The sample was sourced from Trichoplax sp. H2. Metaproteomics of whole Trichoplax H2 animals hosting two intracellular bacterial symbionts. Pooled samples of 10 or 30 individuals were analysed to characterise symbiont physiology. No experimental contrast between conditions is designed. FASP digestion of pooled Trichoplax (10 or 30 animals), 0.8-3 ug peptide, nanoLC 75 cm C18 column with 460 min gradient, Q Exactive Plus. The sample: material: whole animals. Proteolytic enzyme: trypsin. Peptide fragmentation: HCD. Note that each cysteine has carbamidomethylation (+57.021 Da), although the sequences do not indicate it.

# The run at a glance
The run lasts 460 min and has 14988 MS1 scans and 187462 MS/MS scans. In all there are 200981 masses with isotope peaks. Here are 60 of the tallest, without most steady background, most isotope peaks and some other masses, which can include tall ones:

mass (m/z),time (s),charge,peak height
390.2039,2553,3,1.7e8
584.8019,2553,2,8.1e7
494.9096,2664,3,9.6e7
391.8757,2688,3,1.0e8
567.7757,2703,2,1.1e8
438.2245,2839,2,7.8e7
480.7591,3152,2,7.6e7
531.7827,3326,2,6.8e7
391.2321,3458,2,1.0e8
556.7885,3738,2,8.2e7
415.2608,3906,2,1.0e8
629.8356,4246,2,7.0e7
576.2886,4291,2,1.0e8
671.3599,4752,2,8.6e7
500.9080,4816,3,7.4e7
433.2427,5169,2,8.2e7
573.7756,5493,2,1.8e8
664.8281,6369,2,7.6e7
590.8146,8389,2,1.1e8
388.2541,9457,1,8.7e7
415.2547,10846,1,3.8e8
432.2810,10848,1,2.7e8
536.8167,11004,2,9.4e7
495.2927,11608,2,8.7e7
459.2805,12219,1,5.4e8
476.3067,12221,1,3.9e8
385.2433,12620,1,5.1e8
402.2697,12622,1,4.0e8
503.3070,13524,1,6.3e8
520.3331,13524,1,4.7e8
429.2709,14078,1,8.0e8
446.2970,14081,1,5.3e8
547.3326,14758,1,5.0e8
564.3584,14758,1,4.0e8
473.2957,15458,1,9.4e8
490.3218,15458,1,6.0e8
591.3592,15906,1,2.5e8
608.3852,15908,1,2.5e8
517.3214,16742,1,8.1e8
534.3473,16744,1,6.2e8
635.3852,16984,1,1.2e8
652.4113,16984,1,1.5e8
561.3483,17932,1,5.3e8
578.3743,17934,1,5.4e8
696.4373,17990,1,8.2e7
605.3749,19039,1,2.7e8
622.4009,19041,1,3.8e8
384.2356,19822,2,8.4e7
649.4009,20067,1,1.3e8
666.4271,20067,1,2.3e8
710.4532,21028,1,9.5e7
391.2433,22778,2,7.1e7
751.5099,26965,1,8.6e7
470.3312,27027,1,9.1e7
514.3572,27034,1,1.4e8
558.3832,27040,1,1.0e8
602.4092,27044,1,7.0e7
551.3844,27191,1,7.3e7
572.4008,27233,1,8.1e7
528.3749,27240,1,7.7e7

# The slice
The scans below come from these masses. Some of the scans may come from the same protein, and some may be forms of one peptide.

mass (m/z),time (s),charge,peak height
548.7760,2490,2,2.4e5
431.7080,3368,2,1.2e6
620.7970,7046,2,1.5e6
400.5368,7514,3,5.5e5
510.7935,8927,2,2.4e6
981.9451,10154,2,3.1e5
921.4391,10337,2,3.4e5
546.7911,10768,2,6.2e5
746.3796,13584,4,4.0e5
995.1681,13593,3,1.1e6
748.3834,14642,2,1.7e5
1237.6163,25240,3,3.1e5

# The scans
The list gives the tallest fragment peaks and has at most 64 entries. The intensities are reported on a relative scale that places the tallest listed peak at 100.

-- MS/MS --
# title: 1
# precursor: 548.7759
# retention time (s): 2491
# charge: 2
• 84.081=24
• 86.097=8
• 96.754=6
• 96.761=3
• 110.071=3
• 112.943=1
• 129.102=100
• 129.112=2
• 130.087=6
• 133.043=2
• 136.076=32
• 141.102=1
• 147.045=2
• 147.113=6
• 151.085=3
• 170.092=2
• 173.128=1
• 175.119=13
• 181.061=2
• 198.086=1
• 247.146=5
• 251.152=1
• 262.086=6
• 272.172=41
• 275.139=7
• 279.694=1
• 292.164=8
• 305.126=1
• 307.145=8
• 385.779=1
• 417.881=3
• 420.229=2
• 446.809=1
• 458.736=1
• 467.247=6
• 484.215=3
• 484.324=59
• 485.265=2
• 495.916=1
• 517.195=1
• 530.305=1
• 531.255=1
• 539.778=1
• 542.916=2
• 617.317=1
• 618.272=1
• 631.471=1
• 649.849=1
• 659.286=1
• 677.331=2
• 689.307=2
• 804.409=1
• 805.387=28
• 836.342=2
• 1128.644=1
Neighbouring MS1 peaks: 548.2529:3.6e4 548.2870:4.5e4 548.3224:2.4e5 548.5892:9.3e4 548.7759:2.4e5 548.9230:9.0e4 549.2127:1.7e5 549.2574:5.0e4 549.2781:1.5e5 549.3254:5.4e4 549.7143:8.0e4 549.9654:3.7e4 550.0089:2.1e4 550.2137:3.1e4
Peptide matches:
#1 YKGAEQLCK (confident)
Source protein: Kinesin light chain (TRIADDRAFT_64331, B3SAB7, Trichoplax adhaerens)
Ion assignments: 147.113 (y1 +K) | 307.145 (y2 +C) | 805.387 (y7) | 467.247 (y8^2 +K) | 292.164 (b2 +YK) | 420.229 (b4 +GA) | 275.139 (b5^2 +E) | 677.331 (b6 +Q) | 129.102 (y1-H2O) | 130.087 (y1-NH3) | 458.736 (y8-NH3^2) | 531.255 (b5-H2O) | 539.778 (precursor-H2O^2) | 84.081 (K-NH3 immonium) | 86.097 (L/I immonium) | 133.043 (C(cam) immonium) | 136.076 (Y immonium)

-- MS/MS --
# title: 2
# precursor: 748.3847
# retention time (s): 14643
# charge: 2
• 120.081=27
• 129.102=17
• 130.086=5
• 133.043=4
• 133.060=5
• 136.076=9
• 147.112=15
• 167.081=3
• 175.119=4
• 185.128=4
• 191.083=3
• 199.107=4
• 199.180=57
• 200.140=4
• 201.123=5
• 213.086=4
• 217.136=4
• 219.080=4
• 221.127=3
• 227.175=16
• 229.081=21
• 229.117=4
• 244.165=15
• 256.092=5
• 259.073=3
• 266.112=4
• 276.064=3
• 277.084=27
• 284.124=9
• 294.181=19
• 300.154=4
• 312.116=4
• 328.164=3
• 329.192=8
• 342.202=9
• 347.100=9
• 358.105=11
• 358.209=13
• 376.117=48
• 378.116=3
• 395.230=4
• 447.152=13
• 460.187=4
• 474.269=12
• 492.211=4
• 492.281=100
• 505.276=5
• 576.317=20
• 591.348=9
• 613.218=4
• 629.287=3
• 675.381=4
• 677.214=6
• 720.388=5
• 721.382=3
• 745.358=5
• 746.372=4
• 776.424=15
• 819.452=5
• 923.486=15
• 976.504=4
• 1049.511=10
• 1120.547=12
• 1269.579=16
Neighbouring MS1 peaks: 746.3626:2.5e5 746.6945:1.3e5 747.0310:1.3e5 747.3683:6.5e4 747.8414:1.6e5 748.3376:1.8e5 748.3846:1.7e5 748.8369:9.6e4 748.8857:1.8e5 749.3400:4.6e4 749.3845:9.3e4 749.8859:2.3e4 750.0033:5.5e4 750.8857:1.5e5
Peptide matches:
#1 IIDCAFTVAFNPK (confident)
Source protein: Methionine aminopeptidase 2 (TRIADDRAFT_61709, B3SBR5, Trichoplax adhaerens)
Ion assignments: 147.112 (y1 +K) | 244.165 (y2 +P) | 358.209 (y3 +N) | 505.276 (y4 +F) | 576.317 (y5 +A) | 675.381 (y6 +V) | 776.424 (y7 +T) | 1269.579 (y11) | 227.175 (b2 +II) | 342.202 (b3 +D) | 129.102 (y1-H2O) | 130.086 (y1-NH3) | 1120.547 (b10-H2O) | 199.180 (a2) | 347.100 (DCA internal) | 460.187 (IDCA internal) | 120.081 (F immonium) | 133.043 (C(cam) immonium)

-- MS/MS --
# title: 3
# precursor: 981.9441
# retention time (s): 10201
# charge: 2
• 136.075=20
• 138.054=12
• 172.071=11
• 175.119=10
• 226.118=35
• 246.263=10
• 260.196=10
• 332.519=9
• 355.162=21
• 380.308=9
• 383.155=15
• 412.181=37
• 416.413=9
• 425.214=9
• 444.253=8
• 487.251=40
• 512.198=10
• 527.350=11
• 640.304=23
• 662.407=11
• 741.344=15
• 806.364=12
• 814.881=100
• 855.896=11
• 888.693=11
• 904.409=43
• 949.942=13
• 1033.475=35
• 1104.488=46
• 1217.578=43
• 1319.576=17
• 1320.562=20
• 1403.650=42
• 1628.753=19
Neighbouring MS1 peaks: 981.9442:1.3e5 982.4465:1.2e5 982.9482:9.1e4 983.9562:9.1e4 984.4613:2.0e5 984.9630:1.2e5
Peptide matches:
#1 GNYPQGEIAEYTGSASYR (confident)
Source protein: Methionine aminopeptidase 2 (TRIADDRAFT_61709, B3SBR5, Trichoplax adhaerens)
Ion assignments: 175.119 (y1 +R) | 425.214 (y3 +SY) | 640.304 (y6 +GSA) | 904.409 (y8 +YT) | 1104.488 (y10 +AE) | 1217.578 (y11 +I) | 1403.650 (y13 +GE) | 1628.753 (y15 +PQ) | 814.881 (y15^2) | 172.071 (b2 +GN) | 806.364 (y15-NH3^2) | 226.118 (PQ internal) | 412.181 (PQGE internal) | 136.075 (Y immonium)

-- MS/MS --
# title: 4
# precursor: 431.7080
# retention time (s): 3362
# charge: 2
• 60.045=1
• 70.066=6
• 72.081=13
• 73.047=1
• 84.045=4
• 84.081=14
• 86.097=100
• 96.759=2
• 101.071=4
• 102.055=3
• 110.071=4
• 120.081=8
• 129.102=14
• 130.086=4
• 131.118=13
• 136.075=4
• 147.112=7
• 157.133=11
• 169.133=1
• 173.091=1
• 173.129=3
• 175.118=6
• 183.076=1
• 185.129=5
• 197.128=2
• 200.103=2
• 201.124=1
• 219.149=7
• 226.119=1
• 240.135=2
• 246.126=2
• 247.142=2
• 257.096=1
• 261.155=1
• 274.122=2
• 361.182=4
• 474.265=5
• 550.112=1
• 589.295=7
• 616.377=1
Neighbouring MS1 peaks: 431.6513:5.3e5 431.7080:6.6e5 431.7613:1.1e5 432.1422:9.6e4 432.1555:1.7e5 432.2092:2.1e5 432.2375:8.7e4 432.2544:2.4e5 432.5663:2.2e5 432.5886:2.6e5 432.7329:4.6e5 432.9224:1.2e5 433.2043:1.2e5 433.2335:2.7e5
Peptide matches:
#1 LCDIGER (probable)
Source protein: Methionine aminopeptidase 2 (TRIADDRAFT_61709, B3SBR5, Trichoplax adhaerens)
Ion assignments: 175.118 (y1 +R) | 361.182 (y3 +GE) | 474.265 (y4 +I) | 589.295 (y5 +D) | 274.122 (b2 +LC) | 246.126 (a2) | 84.045 (E-H2O immonium) | 86.097 (L/I immonium) | 102.055 (E immonium)

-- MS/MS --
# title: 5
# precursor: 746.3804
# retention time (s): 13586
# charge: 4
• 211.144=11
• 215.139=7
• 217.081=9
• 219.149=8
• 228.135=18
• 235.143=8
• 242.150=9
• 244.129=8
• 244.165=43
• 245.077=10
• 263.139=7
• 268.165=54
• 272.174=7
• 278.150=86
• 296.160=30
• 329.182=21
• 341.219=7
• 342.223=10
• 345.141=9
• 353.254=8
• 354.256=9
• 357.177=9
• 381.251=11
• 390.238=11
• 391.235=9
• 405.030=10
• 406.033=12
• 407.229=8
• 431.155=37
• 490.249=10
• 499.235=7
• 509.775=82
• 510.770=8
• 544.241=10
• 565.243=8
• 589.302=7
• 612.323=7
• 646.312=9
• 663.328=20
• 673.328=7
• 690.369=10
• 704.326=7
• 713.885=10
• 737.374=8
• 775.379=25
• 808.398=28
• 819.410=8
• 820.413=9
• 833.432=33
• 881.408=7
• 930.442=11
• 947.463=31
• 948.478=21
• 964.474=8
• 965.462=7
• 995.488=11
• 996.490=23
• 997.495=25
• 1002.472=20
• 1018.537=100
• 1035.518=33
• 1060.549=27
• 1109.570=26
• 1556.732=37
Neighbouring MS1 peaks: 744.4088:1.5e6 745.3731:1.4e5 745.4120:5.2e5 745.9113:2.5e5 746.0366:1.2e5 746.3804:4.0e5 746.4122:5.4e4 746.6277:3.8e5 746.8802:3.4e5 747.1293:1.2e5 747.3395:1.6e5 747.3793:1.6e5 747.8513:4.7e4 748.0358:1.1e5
Peptide matches:
#1 TAASDQDKPAVQQTDPPTIPICQLYPK (possible)
Source protein: Methionine aminopeptidase 2 (TRIADDRAFT_61709, B3SBR5, Trichoplax adhaerens), if the peptide is right
Ion assignments: 244.165 (y2 +PK) | 407.229 (y3 +Y) | 808.398 (y6 +CQL) | 1018.537 (y8 +PI) | 509.775 (y8^2) | 713.885 (y12^2) | 244.129 (b3 +TAA) | 1556.732 (b15) | 268.165 (PAV internal) | 278.150 (PPT-H2O internal) | 296.160 (PPT internal) | 345.141 (QTD internal) | 499.235 (PICQ internal) | 565.243 (CQLY internal) | 775.379 (PICQLY internal)

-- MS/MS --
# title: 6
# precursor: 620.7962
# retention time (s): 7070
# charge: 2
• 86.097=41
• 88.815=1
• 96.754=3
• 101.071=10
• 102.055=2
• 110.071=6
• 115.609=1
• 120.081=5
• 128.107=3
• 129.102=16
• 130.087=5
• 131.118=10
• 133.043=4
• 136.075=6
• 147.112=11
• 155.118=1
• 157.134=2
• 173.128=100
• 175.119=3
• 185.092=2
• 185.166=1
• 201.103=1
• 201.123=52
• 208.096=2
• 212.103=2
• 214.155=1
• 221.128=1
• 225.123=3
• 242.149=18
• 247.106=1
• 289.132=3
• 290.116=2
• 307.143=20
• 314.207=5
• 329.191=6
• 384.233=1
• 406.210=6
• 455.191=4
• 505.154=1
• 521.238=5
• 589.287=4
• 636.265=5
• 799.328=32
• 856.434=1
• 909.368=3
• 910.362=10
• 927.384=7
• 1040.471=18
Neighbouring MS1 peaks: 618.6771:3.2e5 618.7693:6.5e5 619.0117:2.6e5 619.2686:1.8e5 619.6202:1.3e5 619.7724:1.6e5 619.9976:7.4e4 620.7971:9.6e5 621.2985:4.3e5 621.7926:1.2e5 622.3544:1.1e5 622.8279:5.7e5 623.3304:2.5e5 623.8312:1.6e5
Peptide matches:
#1 TVLQYDDVCK (confident)
Source protein: Methionine aminopeptidase 2 (TRIADDRAFT_61709, B3SBR5, Trichoplax adhaerens)
Ion assignments: 147.112 (y1 +K) | 307.143 (y2 +C) | 406.210 (y3 +V) | 521.238 (y4 +D) | 636.265 (y5 +D) | 799.328 (y6 +Y) | 927.384 (y7 +Q) | 1040.471 (y8 +L) | 201.123 (b2 +TV) | 314.207 (b3 +L) | 129.102 (y1-H2O) | 130.087 (y1-NH3) | 289.132 (y2-H2O) | 290.116 (y2-NH3) | 909.368 (y7-H2O) | 910.362 (y7-NH3) | 455.191 (y7-H2O^2) | 173.128 (a2) | 214.155 (LQ-CO internal) | 242.149 (LQ internal) | 86.097 (L/I immonium) | 101.071 (Q immonium) | 133.043 (C(cam) immonium) | 136.075 (Y immonium)

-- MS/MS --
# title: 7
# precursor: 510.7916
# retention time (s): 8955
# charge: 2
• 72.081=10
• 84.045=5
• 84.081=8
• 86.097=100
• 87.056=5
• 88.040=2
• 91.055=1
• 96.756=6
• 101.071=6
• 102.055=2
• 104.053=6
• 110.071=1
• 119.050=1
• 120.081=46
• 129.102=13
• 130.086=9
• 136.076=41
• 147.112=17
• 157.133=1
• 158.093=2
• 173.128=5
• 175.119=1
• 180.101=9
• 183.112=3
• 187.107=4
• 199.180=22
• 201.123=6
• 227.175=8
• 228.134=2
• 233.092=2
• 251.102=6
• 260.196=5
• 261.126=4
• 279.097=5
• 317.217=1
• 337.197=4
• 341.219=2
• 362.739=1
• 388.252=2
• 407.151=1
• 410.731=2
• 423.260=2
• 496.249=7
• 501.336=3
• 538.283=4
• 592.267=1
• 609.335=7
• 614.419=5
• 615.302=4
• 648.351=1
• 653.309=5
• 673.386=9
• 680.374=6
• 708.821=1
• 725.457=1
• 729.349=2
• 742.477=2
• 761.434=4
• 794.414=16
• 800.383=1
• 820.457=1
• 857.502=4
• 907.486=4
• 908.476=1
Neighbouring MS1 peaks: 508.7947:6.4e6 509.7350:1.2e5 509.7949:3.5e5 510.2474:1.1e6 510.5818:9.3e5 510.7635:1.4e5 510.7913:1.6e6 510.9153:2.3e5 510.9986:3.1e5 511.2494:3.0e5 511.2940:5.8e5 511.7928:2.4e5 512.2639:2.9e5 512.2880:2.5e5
Peptide matches:
#1 YDQLLAAVK (confident)
Source protein: Methionine aminopeptidase 2 (TRIADDRAFT_61709, B3SBR5, Trichoplax adhaerens)
Ion assignments: 147.112 (y1 +K) | 317.217 (y3 +AV) | 388.252 (y4 +A) | 501.336 (y5 +L) | 614.419 (y6 +L) | 742.477 (y7 +Q) | 857.502 (y8 +D) | 279.097 (b2 +YD) | 407.151 (b3 +Q) | 129.102 (y1-H2O) | 130.086 (y1-NH3) | 725.457 (y7-NH3) | 615.302 (b5-H2O) | 251.102 (a2) | 199.180 (LL-CO internal) | 227.175 (LL internal) | 72.081 (V immonium) | 84.045 (Q-NH3 immonium) | 84.081 (K-NH3 immonium) | 86.097 (L/I immonium) | 88.040 (D immonium) | 101.071 (Q immonium) | 136.076 (Y immonium)
Another precursor seems to contribute: LDRTENFDDYLK/3 at m/z 510.25, with 260.196 (y2) | 423.260 (y3) | 538.283 (y4) | 653.309 (y5) | 729.349 (b6) | 800.383 (y6)

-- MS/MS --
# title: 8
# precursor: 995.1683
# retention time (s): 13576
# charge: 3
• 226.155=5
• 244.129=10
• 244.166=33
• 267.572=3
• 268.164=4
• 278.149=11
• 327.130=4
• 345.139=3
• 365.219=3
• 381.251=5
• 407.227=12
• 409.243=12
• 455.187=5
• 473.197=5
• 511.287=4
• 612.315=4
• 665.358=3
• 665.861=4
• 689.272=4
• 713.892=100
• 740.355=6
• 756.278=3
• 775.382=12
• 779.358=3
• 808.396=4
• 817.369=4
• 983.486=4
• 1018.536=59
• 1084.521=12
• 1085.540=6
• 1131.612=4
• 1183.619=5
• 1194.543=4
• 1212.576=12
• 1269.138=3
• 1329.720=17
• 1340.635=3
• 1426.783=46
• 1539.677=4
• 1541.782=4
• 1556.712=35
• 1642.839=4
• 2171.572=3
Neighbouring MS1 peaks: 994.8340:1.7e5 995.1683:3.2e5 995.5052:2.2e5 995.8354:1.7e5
Peptide matches:
#1 TAASDQDKPAVQQTDPPTIPICQLYPK at M+1 (confident)
Source protein: Methionine aminopeptidase 2 (TRIADDRAFT_61709, B3SBR5, Trichoplax adhaerens)
Ion assignments: 244.166 (y2 +PK) | 407.227 (y3 +Y) | 808.396 (y6 +CQL) | 1018.536 (y8 +PI) | 1131.612 (y9 +I) | 1329.720 (y11 +PT) | 665.358 (y11^2) | 1426.783 (y12 +P) | 713.892 (y12^2) | 1541.782 (y13 +D) | 1642.839 (y14 +T) | 1269.138 (y22^2) | 244.129 (b3 +TAA) | 689.272 (b7) | 817.369 (b8 +K) | 1084.521 (b11 +PAV) | 1212.576 (b12 +Q) | 1340.635 (b13 +Q) | 1556.712 (b15 +TD) | 226.155 (y2-H2O) | 1539.677 (b15-NH3) | 268.164 (PAV internal) | 327.130 (QTD-H2O internal) | 345.139 (QTD internal) | 409.243 (PPTI internal) | 473.197 (QQTD internal) | 612.315 (PICQL internal) | 775.382 (PICQLY internal) | 665.861 (y11^2+i)

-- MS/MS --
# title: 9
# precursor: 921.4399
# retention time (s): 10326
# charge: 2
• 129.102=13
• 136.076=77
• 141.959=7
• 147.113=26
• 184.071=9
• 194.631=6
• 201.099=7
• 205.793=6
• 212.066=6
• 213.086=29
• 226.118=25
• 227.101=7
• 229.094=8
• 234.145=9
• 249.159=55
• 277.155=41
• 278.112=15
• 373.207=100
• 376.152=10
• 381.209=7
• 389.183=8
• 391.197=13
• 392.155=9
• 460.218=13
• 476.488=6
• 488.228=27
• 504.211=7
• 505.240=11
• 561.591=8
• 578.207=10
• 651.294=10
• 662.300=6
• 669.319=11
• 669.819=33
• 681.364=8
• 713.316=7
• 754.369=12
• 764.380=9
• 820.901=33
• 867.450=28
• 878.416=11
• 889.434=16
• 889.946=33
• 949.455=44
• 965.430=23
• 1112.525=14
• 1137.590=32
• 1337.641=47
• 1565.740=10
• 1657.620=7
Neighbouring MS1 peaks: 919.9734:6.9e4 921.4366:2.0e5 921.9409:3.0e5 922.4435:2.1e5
Peptide matches:
#1 IYNNPQYANLYDPEK (confident)
Source protein: Uncharacterized protein (TRIADDRAFT_55172, B3RU65, Trichoplax adhaerens)
Ion assignments: 147.113 (y1 +K) | 373.207 (y3 +PE) | 488.228 (y4 +D) | 651.294 (y5 +Y) | 764.380 (y6 +L) | 878.416 (y7 +N) | 949.455 (y8 +A) | 1112.525 (y9 +Y) | 1337.641 (y11 +PQ) | 669.319 (y11^2) | 1565.740 (y13 +NN) | 277.155 (b2 +IY) | 391.197 (b3 +N) | 505.240 (b4 +N) | 129.102 (y1-H2O) | 713.316 (b6-NH3) | 249.159 (a2) | 201.099 (NN-CO internal) | 213.086 (DP internal) | 226.118 (PQ internal) | 227.101 (PE internal) | 229.094 (NN internal) | 278.112 (YN internal) | 376.152 (YDP internal) | 389.183 (PQY internal) | 392.155 (YNN internal) | 460.218 (PQYA internal) | 136.076 (Y immonium)

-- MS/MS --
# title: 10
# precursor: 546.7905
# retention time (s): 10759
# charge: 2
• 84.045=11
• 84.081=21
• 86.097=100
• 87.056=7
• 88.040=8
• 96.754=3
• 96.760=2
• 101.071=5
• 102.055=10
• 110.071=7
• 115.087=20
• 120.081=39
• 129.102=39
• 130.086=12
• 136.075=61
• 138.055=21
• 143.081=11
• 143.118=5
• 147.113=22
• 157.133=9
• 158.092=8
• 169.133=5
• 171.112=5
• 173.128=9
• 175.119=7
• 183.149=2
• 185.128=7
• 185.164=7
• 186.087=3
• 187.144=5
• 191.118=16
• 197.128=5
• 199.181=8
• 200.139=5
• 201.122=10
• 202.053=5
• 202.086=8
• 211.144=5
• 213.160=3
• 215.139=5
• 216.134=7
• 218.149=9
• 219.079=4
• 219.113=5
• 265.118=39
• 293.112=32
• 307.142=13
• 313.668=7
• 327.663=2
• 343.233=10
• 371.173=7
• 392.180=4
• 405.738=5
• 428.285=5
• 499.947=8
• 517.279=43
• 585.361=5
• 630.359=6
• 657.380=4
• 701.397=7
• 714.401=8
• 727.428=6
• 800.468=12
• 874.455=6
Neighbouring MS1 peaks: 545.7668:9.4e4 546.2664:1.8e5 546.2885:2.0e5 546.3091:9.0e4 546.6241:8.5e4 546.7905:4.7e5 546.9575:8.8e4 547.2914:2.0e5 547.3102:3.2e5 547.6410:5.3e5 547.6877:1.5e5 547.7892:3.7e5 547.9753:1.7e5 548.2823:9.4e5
Peptide matches:
#1 YEVAIPLCK (confident)
Source protein: Kinesin light chain (TRIADDRAFT_64331, B3SAB7, Trichoplax adhaerens)
Ion assignments: 147.113 (y1 +K) | 307.142 (y2 +C) | 517.279 (y4 +PL) | 630.359 (y5 +I) | 701.397 (y6 +A) | 800.468 (y7 +V) | 293.112 (b2 +YE) | 392.180 (b3 +V) | 129.102 (y1-H2O) | 130.086 (y1-NH3) | 265.118 (a2) | 143.118 (VA-CO internal) | 157.133 (AI-CO internal) | 171.112 (VA internal) | 183.149 (IP-CO internal) | 185.128 (AI internal) | 211.144 (IP internal) | 371.173 (PLC internal) | 84.045 (E-H2O immonium) | 84.081 (K-NH3 immonium) | 86.097 (L/I immonium) | 102.055 (E immonium) | 136.075 (Y immonium)

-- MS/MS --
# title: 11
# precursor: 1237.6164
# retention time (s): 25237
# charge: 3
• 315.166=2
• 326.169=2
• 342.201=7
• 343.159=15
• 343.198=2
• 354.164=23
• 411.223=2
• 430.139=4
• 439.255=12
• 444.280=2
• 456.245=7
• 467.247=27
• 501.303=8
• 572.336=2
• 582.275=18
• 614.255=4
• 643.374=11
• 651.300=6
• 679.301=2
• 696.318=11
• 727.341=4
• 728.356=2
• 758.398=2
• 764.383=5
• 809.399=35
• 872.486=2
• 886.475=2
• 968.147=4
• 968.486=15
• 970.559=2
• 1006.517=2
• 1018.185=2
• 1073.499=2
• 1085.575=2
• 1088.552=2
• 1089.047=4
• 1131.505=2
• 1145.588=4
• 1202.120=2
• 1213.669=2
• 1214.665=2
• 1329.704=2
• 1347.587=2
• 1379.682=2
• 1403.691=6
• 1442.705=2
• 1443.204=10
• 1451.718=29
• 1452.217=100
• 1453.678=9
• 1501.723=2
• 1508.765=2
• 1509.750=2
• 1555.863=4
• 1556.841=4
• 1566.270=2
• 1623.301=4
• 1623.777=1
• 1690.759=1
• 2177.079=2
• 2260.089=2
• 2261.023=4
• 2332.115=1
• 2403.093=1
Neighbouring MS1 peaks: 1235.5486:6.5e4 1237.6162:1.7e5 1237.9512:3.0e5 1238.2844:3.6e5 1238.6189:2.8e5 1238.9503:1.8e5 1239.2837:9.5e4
Peptide matches:
#1 VTM[+15.9949]ADISVALQLYQ[+0.9840]TASESEILDGAIYSSYRLGK at M+1 (unlikely)
#2 VTM[+15.9949]ADISVALQLYQTASESEILDGAIYSSYRLGK at M+2 (unlikely)
#3 VTM[+15.9949]ADISVALQ[+0.9840]LYQTASESEILDGAIYSSYRLGK at M+1 (unlikely)
Deamidation and a 13C precursor both add about 1 Da.
Source protein: Uncharacterized protein (TRIADDRAFT_55172, B3RU65, Trichoplax adhaerens), if the peptide is right
Ion assignments, assuming the first: 1214.665 (y11) | 1329.704 (y12 +D) | 1555.863 (y14 +IL) | 886.475 (y16^2 +SE) | 1403.691 (y25^2) | 1145.588 (b11)

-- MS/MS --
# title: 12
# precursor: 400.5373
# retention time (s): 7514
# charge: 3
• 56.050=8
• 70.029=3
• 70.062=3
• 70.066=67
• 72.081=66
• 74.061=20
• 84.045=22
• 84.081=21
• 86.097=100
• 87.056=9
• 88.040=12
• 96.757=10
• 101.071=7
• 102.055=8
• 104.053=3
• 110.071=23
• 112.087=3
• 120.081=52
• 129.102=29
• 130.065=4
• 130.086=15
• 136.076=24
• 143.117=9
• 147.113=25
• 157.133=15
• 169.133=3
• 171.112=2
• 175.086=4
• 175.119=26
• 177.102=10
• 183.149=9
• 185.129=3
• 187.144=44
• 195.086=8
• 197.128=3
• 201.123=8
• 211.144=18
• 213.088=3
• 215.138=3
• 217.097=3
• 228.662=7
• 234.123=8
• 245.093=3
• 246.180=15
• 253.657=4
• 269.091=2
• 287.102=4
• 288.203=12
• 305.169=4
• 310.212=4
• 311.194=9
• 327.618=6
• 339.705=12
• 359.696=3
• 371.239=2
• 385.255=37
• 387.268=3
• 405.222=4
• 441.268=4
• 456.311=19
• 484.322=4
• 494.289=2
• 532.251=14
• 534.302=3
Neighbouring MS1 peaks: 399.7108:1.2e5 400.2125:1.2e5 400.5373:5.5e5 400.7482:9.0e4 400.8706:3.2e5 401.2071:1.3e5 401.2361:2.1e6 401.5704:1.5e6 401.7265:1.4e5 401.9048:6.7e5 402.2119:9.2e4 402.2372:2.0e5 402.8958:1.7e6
Peptide matches:
#1 NFEMGHVPLR (confident)
Source protein: Methionine aminopeptidase 2 (TRIADDRAFT_61709, B3SBR5, Trichoplax adhaerens)
Ion assignments: 175.119 (y1 +R) | 288.203 (y2 +L) | 385.255 (y3 +P) | 484.322 (y4 +V) | 311.194 (y5^2 +H) | 339.705 (y6^2 +G) | 405.222 (y7^2 +M) | 245.093 (b2-NH3) | 87.056 (a1) | 234.123 (a2) | 169.133 (VP-CO internal) | 183.149 (PL-CO internal) | 195.086 (GH internal) | 197.128 (VP internal) | 211.144 (PL internal) | 310.212 (VPL internal) | 70.066 (P immonium) | 72.081 (V immonium) | 84.045 (E-H2O immonium) | 86.097 (L/I immonium) | 102.055 (E immonium) | 104.053 (M immonium) | 110.071 (H immonium) | 112.087 (R-NH3 immonium) | 120.081 (F immonium)

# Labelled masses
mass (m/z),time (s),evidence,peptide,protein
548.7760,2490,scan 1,YKGAEQLCK,Kinesin light chain (B3SAB7)
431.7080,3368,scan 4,LCDIGER,Methionine aminopeptidase 2 (B3SBR5)
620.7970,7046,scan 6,TVLQYDDVCK,Methionine aminopeptidase 2 (B3SBR5)
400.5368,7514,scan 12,NFEMGHVPLR,Methionine aminopeptidase 2 (B3SBR5)
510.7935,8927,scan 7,YDQLLAAVK,Methionine aminopeptidase 2 (B3SBR5)
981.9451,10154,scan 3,GNYPQGEIAEYTGSASYR,Methionine aminopeptidase 2 (B3SBR5)
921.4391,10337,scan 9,IYNNPQYANLYDPEK,Uncharacterized protein (B3RU65)
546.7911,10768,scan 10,YEVAIPLCK,Kinesin light chain (B3SAB7)
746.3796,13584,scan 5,TAASDQDKPAVQQTDPPTIPICQLYPK (uncertain),"Methionine aminopeptidase 2 (B3SBR5), if the peptide is right"
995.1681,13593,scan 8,TAASDQDKPAVQQTDPPTIPICQLYPK at M+1,Methionine aminopeptidase 2 (B3SBR5)
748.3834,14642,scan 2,IIDCAFTVAFNPK,Methionine aminopeptidase 2 (B3SBR5)
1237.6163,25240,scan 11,VTM[+15.9949]ADISVALQLYQ[+0.9840]TASESEILDGAIYSSYRLGK at M+1 (only a guess),"Uncharacterized protein (B3RU65), if the peptide is right"

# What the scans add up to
- Scans 1 and 10: 2 peptides of Kinesin light chain (TRIADDRAFT_64331, B3SAB7, Trichoplax adhaerens). These scans cover residues 204-212 and 288-296 of its 606 residues.
- Scans 2, 3, 4, 6, 7, 8 and 12: 7 peptides of Methionine aminopeptidase 2 (TRIADDRAFT_61709, B3SBR5, Trichoplax adhaerens). These scans cover residues 111-155, 246-255, 266-287, 303-309 and 392-401 of its 484 residues. Scan 5 may belong here too.